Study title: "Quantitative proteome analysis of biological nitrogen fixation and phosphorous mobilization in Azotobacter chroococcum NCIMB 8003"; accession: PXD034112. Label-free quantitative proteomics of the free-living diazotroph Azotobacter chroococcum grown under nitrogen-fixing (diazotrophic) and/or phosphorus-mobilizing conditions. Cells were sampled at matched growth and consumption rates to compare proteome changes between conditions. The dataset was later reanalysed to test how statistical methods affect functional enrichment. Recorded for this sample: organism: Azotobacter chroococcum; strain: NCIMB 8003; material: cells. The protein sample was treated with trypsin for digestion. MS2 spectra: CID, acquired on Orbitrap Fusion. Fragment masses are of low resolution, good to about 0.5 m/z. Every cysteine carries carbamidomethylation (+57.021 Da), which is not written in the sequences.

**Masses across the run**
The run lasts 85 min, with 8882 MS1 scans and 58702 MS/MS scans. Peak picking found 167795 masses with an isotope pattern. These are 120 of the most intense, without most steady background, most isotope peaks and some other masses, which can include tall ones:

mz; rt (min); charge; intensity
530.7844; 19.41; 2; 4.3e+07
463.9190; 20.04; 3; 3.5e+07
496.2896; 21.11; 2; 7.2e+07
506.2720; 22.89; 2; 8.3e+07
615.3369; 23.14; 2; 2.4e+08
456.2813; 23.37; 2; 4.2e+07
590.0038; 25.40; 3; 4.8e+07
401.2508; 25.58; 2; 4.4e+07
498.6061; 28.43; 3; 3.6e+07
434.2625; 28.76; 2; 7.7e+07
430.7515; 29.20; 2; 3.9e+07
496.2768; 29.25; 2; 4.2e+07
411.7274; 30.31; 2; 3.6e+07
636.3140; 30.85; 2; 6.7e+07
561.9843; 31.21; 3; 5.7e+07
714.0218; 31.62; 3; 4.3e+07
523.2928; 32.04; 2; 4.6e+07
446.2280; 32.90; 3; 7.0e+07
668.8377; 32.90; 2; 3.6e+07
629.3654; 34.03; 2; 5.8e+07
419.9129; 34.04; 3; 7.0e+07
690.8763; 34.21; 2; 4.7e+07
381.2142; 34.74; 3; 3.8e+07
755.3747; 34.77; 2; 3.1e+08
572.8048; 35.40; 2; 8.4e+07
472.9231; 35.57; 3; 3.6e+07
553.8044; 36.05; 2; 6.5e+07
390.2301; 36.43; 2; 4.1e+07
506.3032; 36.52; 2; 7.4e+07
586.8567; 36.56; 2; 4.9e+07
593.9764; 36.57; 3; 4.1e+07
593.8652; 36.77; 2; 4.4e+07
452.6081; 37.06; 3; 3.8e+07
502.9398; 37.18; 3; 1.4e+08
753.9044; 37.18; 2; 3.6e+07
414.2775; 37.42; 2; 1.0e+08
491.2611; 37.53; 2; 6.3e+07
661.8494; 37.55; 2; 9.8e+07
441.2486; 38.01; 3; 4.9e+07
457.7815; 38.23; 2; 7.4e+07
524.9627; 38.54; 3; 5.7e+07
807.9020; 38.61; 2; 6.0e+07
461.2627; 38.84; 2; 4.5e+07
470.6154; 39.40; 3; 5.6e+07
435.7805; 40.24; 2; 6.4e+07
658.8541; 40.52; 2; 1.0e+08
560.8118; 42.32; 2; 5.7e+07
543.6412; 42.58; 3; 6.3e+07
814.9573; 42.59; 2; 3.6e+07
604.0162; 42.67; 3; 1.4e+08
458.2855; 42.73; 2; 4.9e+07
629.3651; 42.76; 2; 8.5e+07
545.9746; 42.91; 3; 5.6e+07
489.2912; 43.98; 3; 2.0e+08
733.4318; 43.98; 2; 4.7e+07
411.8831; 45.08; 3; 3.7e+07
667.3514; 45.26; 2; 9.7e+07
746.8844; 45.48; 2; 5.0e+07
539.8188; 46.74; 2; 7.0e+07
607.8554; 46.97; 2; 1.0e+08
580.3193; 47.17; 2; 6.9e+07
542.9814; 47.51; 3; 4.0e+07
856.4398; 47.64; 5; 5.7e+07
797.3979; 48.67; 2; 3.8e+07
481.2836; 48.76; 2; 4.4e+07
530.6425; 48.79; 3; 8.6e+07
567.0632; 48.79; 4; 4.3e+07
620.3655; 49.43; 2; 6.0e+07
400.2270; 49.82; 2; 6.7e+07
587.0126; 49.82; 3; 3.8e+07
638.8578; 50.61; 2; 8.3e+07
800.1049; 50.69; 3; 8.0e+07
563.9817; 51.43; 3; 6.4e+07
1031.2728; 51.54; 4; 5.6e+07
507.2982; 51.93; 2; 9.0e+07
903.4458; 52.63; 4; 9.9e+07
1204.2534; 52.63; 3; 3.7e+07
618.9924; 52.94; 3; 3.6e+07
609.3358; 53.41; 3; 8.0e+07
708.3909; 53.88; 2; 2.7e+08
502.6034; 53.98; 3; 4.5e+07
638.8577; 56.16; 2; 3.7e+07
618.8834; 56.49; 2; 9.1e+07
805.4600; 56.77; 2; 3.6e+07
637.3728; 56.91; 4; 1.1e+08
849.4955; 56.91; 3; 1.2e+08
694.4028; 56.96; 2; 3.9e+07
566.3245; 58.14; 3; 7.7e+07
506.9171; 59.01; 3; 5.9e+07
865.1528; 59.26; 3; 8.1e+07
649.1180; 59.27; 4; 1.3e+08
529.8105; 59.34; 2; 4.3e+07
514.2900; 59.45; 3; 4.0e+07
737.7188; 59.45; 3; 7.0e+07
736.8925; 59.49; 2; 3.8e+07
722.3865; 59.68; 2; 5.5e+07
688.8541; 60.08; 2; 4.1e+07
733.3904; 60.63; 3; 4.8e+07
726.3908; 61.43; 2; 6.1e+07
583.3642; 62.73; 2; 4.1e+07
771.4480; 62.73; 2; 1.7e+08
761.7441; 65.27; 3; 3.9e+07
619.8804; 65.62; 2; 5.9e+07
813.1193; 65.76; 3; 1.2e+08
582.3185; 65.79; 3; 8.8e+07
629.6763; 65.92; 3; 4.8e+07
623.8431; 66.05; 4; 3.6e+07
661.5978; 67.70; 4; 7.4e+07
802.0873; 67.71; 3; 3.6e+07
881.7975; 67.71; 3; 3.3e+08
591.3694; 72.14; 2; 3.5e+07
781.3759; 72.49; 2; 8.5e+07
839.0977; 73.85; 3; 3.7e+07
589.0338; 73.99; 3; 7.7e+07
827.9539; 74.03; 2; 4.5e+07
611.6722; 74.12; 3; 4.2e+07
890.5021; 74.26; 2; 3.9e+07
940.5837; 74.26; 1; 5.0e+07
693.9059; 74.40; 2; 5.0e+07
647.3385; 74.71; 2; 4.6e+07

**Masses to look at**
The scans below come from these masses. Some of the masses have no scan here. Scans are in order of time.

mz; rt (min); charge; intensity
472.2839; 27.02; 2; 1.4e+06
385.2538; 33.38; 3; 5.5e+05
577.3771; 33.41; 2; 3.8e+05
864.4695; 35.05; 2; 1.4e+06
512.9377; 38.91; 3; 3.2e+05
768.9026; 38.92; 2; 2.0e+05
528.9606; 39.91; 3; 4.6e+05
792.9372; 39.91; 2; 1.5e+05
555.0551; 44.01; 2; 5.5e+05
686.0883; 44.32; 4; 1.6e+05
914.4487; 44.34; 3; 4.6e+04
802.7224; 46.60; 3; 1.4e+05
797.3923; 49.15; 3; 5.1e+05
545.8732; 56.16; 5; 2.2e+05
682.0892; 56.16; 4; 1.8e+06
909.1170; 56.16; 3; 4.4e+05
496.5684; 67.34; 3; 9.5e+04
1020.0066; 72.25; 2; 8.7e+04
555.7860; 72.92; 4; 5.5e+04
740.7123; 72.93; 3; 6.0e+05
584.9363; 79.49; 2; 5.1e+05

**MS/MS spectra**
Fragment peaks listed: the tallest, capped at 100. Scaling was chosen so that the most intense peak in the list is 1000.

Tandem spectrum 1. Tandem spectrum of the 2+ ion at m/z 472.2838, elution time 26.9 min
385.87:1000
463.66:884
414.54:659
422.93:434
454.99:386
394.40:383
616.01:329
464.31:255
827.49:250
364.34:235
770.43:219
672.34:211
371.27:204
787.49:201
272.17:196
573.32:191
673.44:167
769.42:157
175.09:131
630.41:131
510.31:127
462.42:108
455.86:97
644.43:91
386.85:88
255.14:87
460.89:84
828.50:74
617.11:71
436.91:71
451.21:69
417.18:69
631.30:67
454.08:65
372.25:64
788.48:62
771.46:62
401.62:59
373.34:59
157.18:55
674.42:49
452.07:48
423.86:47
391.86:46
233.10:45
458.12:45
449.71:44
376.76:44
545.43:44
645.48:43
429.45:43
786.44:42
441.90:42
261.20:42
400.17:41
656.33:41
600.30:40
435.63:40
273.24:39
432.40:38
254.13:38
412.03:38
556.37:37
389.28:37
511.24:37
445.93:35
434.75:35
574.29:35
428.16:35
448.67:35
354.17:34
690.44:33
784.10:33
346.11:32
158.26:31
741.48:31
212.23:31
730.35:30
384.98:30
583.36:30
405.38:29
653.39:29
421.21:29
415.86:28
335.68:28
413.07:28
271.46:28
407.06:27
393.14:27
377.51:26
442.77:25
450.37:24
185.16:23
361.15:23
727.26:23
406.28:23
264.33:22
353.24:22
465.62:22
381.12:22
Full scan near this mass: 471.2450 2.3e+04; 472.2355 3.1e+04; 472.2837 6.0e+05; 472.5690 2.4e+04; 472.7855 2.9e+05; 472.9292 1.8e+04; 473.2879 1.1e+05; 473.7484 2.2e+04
Assigned peaks: 175.09 y1 | 272.17 y2 | 371.27 y3 | 690.44 y5 | 787.49 y6 | 394.40 y6(2+) | 422.93 y7(2+) | 417.18 b4 | 573.32 b5 | 672.34 b6 | 769.42 b7 | 255.14 y2-NH3 | 353.24 y3-H2O | 354.17 y3-NH3 | 510.31 y4-NH3 | 770.43 y6-NH3 | 827.49 y7-NH3 | 644.43 a6 | 463.66 prec-H2O(2+) | 372.25 y3 M+1 | 511.24 y4-NH3 M+1 | 574.29 b5 M+1 | 771.46 y6-NH3 M+1 | 788.48 y6 M+1 | 828.50 y7-NH3 M+1
Leading candidate: VGPYRVPR, almost certain, 99%

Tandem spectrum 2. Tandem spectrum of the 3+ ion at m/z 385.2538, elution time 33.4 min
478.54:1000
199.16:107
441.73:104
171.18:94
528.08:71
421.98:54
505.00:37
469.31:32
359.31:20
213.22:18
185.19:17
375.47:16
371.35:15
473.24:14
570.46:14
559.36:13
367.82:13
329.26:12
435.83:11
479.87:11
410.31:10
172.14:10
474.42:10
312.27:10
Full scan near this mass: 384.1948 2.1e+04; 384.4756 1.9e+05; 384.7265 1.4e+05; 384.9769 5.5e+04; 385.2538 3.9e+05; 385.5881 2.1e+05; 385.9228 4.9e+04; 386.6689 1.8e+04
Assigned peaks: 421.98 y9(2+) | 478.54 y10(2+) | 528.08 y11(2+) | 199.16 b2 | 469.31 y10-H2O(2+) | 171.18 a2
Leading candidate: VVLTAPGKGALK, highly likely, 90%

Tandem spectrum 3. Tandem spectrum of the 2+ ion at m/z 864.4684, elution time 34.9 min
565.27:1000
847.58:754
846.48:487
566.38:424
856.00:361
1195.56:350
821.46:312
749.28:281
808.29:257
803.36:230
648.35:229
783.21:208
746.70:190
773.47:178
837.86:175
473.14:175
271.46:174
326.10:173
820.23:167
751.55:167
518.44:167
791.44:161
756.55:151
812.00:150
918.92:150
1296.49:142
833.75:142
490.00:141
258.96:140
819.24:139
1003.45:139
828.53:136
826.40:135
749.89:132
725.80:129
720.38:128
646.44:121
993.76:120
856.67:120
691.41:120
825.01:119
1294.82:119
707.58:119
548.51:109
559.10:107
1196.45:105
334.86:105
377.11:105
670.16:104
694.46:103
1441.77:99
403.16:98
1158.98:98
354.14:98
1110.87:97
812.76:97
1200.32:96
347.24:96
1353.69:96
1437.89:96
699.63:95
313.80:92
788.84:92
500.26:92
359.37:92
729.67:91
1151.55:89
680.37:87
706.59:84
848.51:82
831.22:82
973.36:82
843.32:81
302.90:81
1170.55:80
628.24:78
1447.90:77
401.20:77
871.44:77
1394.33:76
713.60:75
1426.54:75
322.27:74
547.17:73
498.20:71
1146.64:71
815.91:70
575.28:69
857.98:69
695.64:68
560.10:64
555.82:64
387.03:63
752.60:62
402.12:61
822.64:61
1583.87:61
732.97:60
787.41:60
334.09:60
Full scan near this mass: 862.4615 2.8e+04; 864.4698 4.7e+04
Assigned peaks: nothing assigned
Leading candidate: unassigned

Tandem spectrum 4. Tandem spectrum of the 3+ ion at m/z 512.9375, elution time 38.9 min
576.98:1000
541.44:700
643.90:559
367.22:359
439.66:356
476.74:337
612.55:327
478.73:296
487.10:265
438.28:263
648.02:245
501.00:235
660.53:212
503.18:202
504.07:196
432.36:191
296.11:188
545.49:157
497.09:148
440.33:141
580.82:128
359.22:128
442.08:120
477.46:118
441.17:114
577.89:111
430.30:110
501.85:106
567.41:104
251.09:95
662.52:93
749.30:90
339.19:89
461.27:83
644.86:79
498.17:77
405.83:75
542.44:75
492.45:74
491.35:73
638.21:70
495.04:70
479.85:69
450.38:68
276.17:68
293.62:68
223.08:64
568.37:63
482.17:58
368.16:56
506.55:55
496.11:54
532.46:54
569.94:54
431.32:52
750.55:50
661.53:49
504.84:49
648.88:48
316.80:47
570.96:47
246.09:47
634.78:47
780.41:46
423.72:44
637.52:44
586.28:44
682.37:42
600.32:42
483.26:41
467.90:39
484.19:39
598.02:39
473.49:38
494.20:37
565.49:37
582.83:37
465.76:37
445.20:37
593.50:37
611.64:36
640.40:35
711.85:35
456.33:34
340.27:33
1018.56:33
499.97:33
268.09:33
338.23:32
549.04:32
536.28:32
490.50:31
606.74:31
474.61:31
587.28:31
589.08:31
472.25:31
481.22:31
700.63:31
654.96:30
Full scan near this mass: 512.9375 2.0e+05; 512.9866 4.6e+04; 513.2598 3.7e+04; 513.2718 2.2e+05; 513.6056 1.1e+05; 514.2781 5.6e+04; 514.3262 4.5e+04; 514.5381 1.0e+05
Assigned peaks: 246.09 y2 | 359.22 y3 | 430.30 y4 | 251.09 y5(2+) | 476.74 y10(2+) | 541.44 y11(2+) | 576.98 y12(2+) | 612.55 y13(2+) | 648.02 y14(2+) | 456.33 b5 | 296.11 b3-H2O | 367.22 b4-H2O | 438.28 b5-H2O | 545.49 b12-H2O(2+) | 580.82 b13-H2O(2+) | 432.36 y14(3+) or y9-H2O(2+) | 368.16 b4-H2O M+1
Leading candidate: ELAAAEAAHDGAAIAR, almost certain, 99%

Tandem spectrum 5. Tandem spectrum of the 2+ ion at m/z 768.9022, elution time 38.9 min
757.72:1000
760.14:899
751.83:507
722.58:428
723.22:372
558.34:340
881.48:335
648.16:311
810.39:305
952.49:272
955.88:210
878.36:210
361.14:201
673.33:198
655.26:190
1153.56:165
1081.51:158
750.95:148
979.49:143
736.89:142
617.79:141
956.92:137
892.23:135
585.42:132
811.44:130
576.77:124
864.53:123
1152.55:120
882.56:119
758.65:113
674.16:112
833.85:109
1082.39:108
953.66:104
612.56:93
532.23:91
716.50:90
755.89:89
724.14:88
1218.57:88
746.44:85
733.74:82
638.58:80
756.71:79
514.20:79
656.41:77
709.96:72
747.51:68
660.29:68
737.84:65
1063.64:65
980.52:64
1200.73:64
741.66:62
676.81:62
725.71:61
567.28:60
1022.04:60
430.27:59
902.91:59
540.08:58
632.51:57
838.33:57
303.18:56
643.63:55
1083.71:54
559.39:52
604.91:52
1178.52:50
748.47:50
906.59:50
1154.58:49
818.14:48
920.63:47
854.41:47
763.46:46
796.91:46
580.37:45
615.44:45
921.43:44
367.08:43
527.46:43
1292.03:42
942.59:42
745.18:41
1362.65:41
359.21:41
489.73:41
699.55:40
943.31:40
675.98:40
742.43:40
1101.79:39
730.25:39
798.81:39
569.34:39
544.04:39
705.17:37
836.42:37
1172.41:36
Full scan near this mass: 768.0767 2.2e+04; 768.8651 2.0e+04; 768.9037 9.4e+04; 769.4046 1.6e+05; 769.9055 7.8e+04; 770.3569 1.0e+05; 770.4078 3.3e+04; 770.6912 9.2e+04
The same neutral mass as scan 4, in a different charge state and at about the same time. The peaks in common include that scan's y3, y4, y12(2+), y13(2+) and y14(2+).
Assigned peaks: 359.21 y3 | 430.27 y4 | 558.34 y6 | 673.33 y7 | 810.39 y8 | 881.48 y9 | 952.49 y10 | 1081.51 y11 | 1152.55 y12 | 576.77 y12(2+) | 612.56 y13(2+) | 648.16 y14(2+) | 585.42 b6 | 979.49 b10 | 1178.52 b13 | 1362.65 b15 | 655.26 y7-H2O | 532.23 y11-H2O(2+) | 567.28 b6-H2O | 836.42 a9 | 864.53 b9 or y9-NH3 | 760.14 prec-H2O(2+) | 559.39 y6 M+1 | 674.16 y7 M+1 | 811.44 y8 M+1 | 882.56 y9 M+1 | 953.66 y10 M+1 | 980.52 b10 M+1 | 1082.39 y11 M+1
Leading candidate: ELAAAEAAHDGAAIAR, almost certain, 99%

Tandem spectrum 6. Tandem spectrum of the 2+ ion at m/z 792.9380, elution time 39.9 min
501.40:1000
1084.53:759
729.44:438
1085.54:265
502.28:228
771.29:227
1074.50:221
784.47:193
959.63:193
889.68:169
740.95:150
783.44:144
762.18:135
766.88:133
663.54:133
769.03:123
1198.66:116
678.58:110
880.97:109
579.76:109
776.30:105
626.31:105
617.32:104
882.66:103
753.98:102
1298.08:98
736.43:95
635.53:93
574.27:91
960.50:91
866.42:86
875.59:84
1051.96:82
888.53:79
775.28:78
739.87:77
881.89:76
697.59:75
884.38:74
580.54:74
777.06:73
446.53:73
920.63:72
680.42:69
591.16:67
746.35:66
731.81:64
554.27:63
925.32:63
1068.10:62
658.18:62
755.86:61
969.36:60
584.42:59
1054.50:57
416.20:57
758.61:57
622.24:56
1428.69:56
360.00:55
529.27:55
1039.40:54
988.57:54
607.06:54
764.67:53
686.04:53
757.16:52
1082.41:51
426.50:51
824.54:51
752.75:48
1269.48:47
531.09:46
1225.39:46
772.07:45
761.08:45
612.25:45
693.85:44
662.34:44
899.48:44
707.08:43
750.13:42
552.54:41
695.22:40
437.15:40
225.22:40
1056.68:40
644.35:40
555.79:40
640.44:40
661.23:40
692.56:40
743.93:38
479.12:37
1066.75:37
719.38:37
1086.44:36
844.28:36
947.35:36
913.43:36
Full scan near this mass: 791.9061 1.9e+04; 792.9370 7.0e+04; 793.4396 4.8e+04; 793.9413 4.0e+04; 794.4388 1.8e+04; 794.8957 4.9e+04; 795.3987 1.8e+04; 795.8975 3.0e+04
Assigned peaks: 501.40 y5 | 888.53 y9 | 959.63 y10 | 1074.50 y11 | 626.31 b5 | 882.66 b8 | 1084.53 b10 | 1198.66 b12 | 663.54 y13-H2O(2+) | 225.22 b2-NH3 | 680.42 b6-NH3 | 736.43 b7-H2O or y14(2+) | 502.28 y5 M+1 | 960.50 y10 M+1 | 1085.54 b10 M+1
Leading candidate: LQLRDAGQSDGGVLR, almost certain, 99%

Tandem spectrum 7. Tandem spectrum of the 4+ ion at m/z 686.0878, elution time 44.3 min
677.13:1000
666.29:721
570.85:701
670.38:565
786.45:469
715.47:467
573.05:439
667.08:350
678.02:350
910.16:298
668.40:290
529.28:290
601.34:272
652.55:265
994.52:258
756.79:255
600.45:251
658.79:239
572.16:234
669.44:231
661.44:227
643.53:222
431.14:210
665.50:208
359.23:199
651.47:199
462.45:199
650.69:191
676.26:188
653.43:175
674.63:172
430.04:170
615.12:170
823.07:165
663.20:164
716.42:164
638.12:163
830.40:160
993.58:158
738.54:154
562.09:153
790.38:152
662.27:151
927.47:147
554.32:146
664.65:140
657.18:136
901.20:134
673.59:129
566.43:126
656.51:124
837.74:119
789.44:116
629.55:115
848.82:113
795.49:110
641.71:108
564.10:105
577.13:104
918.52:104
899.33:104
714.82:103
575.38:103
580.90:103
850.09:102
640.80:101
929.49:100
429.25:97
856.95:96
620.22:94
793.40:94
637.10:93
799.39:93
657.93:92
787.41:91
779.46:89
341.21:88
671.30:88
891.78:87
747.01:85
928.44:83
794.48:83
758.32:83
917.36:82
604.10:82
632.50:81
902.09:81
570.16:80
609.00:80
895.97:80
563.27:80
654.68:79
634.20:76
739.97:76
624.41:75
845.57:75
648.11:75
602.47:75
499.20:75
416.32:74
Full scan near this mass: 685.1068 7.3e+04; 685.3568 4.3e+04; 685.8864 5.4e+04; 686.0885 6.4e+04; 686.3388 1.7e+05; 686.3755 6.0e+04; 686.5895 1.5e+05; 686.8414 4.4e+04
Assigned peaks: 416.32 y3 | 529.28 y4 | 600.45 y5 | 715.47 y6 | 786.45 y7 | 790.38 b6 | 927.47 b7 | 666.29 b10(2+) | 795.49 b12(2+) | 910.16 b14(2+) | 716.42 y6 M+1 | 787.41 y7 M+1 | 928.44 b7 M+1
Leading candidate: LYERLDHEM[Oxidation]QEETQHADALLQR, almost certain, 99%

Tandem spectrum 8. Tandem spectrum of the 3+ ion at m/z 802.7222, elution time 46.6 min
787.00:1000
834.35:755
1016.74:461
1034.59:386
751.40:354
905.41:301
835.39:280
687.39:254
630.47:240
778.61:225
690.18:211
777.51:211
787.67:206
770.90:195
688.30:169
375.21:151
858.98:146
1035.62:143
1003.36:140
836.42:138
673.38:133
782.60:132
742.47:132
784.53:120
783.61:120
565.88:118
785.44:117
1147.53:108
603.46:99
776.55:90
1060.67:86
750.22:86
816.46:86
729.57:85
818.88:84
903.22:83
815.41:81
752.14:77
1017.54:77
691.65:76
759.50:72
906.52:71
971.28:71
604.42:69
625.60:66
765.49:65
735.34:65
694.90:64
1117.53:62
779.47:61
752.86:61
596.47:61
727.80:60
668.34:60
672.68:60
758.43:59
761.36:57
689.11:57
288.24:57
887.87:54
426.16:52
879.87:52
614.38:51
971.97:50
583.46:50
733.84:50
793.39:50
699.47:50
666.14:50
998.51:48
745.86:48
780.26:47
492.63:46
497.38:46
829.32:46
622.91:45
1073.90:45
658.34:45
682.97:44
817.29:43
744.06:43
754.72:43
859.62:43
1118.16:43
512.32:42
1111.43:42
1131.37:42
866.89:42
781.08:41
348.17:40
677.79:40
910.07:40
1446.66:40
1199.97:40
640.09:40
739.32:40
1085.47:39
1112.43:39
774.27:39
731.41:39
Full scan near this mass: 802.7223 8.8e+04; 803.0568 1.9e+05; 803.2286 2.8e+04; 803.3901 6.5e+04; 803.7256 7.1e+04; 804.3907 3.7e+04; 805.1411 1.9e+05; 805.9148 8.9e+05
Assigned peaks: 288.24 y2 | 375.21 y3 | 603.46 y5 | 690.18 y6 | 777.51 y7 | 905.41 y9 | 1034.59 y10 | 1147.53 y11 | 565.88 b11(2+) | 630.47 b12(2+) | 751.40 b14(2+) | 815.41 b16(2+) | 858.98 b17(2+) | 1016.74 b20(2+) | 673.38 y6-NH3 | 729.57 y14-H2O(2+) | 742.47 b14-H2O(2+) | 787.00 y15(2+) or b15(2+) | 816.46 y8-H2O or b8-H2O | 834.35 y8 or b8 | 906.52 y9 M+1 | 1035.62 y10 M+1
Leading candidate: SM[Oxidation]DREAGAPAQEIEAGSSEVSIR, almost certain, 99%

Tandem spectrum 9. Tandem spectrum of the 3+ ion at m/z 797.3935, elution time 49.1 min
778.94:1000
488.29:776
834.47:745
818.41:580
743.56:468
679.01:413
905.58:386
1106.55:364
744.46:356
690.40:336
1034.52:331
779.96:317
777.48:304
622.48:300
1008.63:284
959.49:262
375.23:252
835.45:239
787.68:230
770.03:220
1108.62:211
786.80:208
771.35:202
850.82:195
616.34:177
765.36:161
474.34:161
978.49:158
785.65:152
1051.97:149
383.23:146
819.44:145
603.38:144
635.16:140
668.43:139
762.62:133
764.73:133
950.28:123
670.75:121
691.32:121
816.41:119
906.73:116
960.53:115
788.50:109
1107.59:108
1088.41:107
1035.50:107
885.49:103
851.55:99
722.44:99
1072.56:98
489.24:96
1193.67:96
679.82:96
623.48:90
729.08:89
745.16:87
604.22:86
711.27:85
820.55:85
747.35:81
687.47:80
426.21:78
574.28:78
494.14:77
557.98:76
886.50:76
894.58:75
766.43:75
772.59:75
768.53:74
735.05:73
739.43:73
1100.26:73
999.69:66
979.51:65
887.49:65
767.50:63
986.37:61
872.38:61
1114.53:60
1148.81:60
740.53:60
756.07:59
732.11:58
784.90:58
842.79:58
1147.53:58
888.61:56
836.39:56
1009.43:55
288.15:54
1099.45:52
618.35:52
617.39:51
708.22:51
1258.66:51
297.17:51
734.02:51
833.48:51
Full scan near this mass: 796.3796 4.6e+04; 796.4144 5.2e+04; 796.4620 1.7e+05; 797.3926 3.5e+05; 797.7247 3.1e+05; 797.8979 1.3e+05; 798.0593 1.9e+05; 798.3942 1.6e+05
Relative to scan 8, the neutral mass is about 15.99 Da lighter. Shared peaks include scan 8's y2, y3, y5, y6, y7, y9 and y10. Moved by the same mass, divided by the ion's charge: scan 8's b11(2+) to 557.98, b12(2+) to 622.48, b14(2+) to 743.56, b20(2+) to 1008.63.
Assigned peaks: 288.15 y2 | 375.23 y3 | 474.34 y4 | 603.38 y5 | 690.40 y6 | 777.48 y7 | 834.47 y8 | 905.58 y9 | 1034.52 y10 | 574.28 y11(2+) | 786.80 y15(2+) | 747.35 b7 | 818.41 b8 | 986.37 b10 | 1114.53 b11 | 557.98 b11(2+) | 622.48 b12(2+) | 679.01 b13(2+) | 743.56 b14(2+) | 778.94 b15(2+) | 894.58 b18(2+) | 1008.63 b20(2+) | 1051.97 b21(2+) | 1108.62 b22(2+) | 1258.66 y12-H2O | 770.03 b15-H2O(2+) | 885.49 b18-H2O(2+) | 850.82 b17(2+) or y17(2+) | 691.32 y6 M+1 | 819.44 b8 M+1 | 835.45 y8 M+1 | 906.73 y9 M+1 | 1035.50 y10 M+1
Leading candidate: SMDREAGAPAQEIEAGSSEVSIR, almost certain, 99%

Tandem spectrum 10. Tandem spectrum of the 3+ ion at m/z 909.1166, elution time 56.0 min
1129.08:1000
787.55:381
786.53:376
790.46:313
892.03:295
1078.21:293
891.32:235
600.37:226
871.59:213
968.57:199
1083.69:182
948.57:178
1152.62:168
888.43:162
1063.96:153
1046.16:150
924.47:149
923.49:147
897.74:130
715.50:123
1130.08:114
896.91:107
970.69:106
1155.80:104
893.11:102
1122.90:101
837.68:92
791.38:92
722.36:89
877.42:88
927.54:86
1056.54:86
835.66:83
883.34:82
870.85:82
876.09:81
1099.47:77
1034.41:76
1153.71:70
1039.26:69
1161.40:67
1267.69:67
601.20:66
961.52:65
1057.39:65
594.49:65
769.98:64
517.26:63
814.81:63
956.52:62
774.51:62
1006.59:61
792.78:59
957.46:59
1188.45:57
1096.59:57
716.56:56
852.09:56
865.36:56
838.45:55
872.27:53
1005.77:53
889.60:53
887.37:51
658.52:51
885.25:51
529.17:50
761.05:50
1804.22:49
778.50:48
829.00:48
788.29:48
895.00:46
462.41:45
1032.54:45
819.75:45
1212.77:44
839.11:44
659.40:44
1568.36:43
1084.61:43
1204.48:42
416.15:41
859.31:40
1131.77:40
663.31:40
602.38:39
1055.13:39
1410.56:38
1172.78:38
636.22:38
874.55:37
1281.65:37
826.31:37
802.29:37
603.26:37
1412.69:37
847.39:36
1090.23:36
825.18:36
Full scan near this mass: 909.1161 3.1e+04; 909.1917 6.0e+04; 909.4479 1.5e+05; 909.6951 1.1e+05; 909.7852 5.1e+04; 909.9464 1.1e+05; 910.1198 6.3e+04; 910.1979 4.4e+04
Compared with scan 7, the neutral mass is about 15.99 Da lighter. Recurring here: scan 7's b6, b7, y5, y6 and y7. Shifted by that mass, divided by the ion's charge: scan 7's b12(2+) to 787.55.
Assigned peaks: 600.37 y5 | 715.50 y6 | 786.53 y7 | 923.49 y8 | 1152.62 y10 | 1281.65 y11 | 769.98 y13(2+) | 835.66 y14(2+) | 968.57 y16(2+) | 722.36 y18(3+) | 871.59 y21(3+) | 790.46 b6 | 927.54 b7 | 1056.54 b8 | 787.55 b12(2+) | 970.69 b15(2+) | 1063.96 b17(2+) | 1155.80 b19(2+) | 601.20 y5 M+1 | 716.56 y6 M+1 | 791.38 b6 M+1 | 1057.39 b8 M+1 | 1153.71 y10 M+1
Leading candidate: LYERLDHEMQEETQHADALLQR, almost certain, 99%

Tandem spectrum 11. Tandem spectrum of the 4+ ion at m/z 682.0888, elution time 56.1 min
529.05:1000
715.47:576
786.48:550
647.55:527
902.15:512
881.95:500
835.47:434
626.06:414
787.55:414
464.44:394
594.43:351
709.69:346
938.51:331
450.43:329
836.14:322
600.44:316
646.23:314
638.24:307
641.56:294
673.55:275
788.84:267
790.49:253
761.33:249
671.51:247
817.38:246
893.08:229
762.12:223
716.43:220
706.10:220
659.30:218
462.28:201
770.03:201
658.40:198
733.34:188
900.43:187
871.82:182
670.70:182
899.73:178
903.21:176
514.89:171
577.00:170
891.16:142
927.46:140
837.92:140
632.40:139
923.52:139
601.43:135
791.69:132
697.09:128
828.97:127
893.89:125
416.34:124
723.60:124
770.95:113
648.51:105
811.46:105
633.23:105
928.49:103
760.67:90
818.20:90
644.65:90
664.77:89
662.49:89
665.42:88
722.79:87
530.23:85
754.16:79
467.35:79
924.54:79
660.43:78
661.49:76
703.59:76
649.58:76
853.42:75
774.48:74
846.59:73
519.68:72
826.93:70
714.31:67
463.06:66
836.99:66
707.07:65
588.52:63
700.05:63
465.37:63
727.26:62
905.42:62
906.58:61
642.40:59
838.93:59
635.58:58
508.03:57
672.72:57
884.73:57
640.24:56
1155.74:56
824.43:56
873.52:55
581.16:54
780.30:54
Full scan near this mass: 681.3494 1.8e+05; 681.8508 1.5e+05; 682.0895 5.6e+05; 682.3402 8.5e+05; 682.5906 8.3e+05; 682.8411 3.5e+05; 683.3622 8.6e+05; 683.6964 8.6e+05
Same neutral mass as scan 10, at another charge and at about the same time. Recurring here: scan 10's b7, b19(2+), y5, y6, y7, y8, y13(2+) and y14(2+).
Assigned peaks: 416.34 y3 | 600.44 y5 | 715.47 y6 | 786.48 y7 | 923.52 y8 | 462.28 y8(2+) | 577.00 y10(2+) | 641.56 y11(2+) | 706.10 y12(2+) | 770.03 y13(2+) | 835.47 y14(2+) | 646.23 y16(3+) | 790.49 b6 | 927.46 b7 | 464.44 b7(2+) | 529.05 b8(2+) | 594.43 b9(2+) | 722.79 b11(2+) | 837.92 b13(2+) | 902.15 b14(2+) | 647.55 b15(3+) | 709.69 b17(3+) | 1155.74 b19(2+) | 893.08 b14-H2O(2+) | 658.40 b5-NH3 or b10(2+) | 601.43 y5 M+1 | 716.43 y6 M+1 | 924.54 y8 M+1 | 928.49 b7 M+1
Leading candidate: LYERLDHEMQEETQHADALLQR, almost certain, 99%

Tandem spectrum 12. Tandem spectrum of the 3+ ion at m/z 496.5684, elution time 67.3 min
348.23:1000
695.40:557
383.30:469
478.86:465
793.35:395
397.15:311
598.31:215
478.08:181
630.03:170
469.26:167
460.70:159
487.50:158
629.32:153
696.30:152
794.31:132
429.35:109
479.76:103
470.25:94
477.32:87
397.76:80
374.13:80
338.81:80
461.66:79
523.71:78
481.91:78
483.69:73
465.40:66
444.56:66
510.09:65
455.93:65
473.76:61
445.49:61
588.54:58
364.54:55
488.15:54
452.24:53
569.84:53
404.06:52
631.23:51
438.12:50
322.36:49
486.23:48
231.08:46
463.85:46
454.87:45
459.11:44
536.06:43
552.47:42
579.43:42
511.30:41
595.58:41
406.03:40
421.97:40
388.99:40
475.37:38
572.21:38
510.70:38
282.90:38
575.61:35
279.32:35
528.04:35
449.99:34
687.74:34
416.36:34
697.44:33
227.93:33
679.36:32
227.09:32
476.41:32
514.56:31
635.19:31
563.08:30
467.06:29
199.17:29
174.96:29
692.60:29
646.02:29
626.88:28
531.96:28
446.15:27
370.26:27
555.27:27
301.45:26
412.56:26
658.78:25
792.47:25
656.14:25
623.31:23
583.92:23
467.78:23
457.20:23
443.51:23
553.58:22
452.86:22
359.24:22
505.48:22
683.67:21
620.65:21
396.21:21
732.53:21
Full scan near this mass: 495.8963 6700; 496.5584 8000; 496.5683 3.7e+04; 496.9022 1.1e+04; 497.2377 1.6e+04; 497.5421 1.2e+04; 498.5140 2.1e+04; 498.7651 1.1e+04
Assigned peaks: 469.26 y3 | 598.31 y4 | 695.40 y5 | 348.23 y5(2+) | 629.32 y9(2+) | 231.08 b2 | 793.35 b6 | 397.15 b6(2+) | 696.30 y5 M+1 | 794.31 b6 M+1
Leading candidate: DDGRWYPEFFR, almost certain, 99%

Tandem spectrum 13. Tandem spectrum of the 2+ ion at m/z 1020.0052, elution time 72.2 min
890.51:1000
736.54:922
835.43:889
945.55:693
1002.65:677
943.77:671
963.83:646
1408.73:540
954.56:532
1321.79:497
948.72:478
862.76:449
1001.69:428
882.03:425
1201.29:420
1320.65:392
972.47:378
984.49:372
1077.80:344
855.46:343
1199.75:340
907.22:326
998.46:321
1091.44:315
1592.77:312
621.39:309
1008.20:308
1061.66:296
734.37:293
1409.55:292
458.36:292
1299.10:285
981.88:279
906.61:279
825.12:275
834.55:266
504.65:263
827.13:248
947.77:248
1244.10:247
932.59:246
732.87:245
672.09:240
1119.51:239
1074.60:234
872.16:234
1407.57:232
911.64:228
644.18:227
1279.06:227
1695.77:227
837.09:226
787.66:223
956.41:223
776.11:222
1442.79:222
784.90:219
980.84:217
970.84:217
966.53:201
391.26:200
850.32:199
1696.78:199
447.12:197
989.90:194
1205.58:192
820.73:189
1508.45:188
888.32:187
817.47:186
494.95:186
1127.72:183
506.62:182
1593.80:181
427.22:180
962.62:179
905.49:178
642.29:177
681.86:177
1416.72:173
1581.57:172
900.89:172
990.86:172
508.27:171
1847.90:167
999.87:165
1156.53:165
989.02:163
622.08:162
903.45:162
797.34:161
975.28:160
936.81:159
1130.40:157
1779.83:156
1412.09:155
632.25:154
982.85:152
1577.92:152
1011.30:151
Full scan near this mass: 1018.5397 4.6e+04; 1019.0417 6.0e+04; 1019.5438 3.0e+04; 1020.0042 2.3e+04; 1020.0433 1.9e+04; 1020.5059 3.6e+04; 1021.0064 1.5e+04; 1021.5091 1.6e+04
Assigned peaks: 458.36 y4 | 621.39 y5 | 736.54 y6 | 835.43 y7 | 948.72 y8 | 1205.58 y10 | 1320.65 y11 | 1407.57 y12 | 1592.77 y14 | 447.12 b4 | 632.25 b6 | 1091.44 b10 | 1581.57 b14 | 817.47 y7-H2O | 1847.90 b17-NH3 | 1593.80 y14 M+1
Leading candidate: M[Oxidation]LGEGQSDEQIVDYLVAR, almost certain, 99%

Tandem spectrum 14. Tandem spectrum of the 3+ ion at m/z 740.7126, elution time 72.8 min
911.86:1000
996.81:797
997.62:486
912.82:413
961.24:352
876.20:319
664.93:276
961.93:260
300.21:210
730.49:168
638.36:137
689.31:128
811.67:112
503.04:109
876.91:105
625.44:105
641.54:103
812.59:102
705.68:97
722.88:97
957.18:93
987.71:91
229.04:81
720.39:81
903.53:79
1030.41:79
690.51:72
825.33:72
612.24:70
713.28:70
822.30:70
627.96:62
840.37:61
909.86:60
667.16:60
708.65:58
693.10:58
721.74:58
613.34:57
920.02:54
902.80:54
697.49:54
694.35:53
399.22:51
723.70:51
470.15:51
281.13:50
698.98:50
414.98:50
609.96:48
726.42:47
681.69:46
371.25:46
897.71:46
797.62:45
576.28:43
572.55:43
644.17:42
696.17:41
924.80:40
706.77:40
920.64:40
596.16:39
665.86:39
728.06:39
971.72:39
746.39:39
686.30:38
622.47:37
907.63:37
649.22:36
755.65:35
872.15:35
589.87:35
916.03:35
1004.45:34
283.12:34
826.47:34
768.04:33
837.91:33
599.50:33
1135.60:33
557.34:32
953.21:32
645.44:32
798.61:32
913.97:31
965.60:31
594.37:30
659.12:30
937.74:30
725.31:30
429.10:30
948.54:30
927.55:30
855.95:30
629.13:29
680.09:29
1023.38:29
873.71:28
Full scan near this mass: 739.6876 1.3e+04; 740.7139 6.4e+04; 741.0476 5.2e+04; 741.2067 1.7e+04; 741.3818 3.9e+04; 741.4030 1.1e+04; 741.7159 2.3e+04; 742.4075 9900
Assigned peaks: 625.44 y10(2+) | 811.67 y13(2+) | 876.20 y14(2+) | 911.86 y15(2+) | 961.24 y16(2+) | 996.81 y17(2+) | 664.93 y17(3+) | 229.04 b2 | 300.21 b3 | 399.22 b4 | 730.49 b7 | 987.71 y17-H2O(2+) | 689.31 y11(2+) or b12-H2O(2+)
Leading candidate: DIAVAEMIKYTCNVWHAAK, almost certain, 99%

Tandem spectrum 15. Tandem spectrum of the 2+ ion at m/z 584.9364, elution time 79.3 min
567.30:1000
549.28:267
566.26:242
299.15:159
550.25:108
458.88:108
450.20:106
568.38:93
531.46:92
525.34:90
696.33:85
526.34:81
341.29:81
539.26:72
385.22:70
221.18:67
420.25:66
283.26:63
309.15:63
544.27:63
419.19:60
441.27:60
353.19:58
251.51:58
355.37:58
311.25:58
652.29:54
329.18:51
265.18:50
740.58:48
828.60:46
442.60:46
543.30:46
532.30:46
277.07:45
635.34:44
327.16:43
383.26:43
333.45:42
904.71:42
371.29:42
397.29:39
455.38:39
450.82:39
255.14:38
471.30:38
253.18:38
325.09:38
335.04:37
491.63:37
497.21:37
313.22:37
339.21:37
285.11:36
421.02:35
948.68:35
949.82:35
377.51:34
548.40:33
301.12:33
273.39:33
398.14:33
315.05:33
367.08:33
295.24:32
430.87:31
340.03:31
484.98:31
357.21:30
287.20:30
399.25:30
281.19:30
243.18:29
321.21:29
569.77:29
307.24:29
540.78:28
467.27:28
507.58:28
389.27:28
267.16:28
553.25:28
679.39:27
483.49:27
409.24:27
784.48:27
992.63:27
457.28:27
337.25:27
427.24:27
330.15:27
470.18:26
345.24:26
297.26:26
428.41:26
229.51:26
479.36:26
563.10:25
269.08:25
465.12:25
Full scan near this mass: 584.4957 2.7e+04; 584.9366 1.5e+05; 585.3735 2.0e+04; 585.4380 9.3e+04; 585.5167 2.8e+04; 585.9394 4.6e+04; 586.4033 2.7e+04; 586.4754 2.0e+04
Assigned peaks: nothing assigned
Leading candidate: no reliable match

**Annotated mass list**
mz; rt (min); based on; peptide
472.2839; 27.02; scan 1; VGPYRVPR
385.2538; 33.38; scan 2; VVLTAPGKGALK
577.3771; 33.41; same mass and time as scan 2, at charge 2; VVLTAPGKGALK
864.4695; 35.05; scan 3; not assigned
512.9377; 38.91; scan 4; ELAAAEAAHDGAAIAR
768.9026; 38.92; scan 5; ELAAAEAAHDGAAIAR
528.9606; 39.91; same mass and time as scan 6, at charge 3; LQLRDAGQSDGGVLR
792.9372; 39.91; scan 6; LQLRDAGQSDGGVLR
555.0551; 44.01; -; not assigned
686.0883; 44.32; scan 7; LYERLDHEM[Oxidation]QEETQHADALLQR
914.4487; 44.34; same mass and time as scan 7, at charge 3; LYERLDHEM[Oxidation]QEETQHADALLQR
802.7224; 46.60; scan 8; SM[Oxidation]DREAGAPAQEIEAGSSEVSIR
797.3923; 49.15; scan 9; SMDREAGAPAQEIEAGSSEVSIR
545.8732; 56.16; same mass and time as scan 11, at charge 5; LYERLDHEMQEETQHADALLQR
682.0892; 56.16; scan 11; LYERLDHEMQEETQHADALLQR
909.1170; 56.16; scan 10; LYERLDHEMQEETQHADALLQR
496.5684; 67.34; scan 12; DDGRWYPEFFR
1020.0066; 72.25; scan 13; M[Oxidation]LGEGQSDEQIVDYLVAR
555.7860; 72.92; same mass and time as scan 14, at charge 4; DIAVAEMIKYTCNVWHAAK
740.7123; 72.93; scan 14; DIAVAEMIKYTCNVWHAAK
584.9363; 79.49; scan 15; not assigned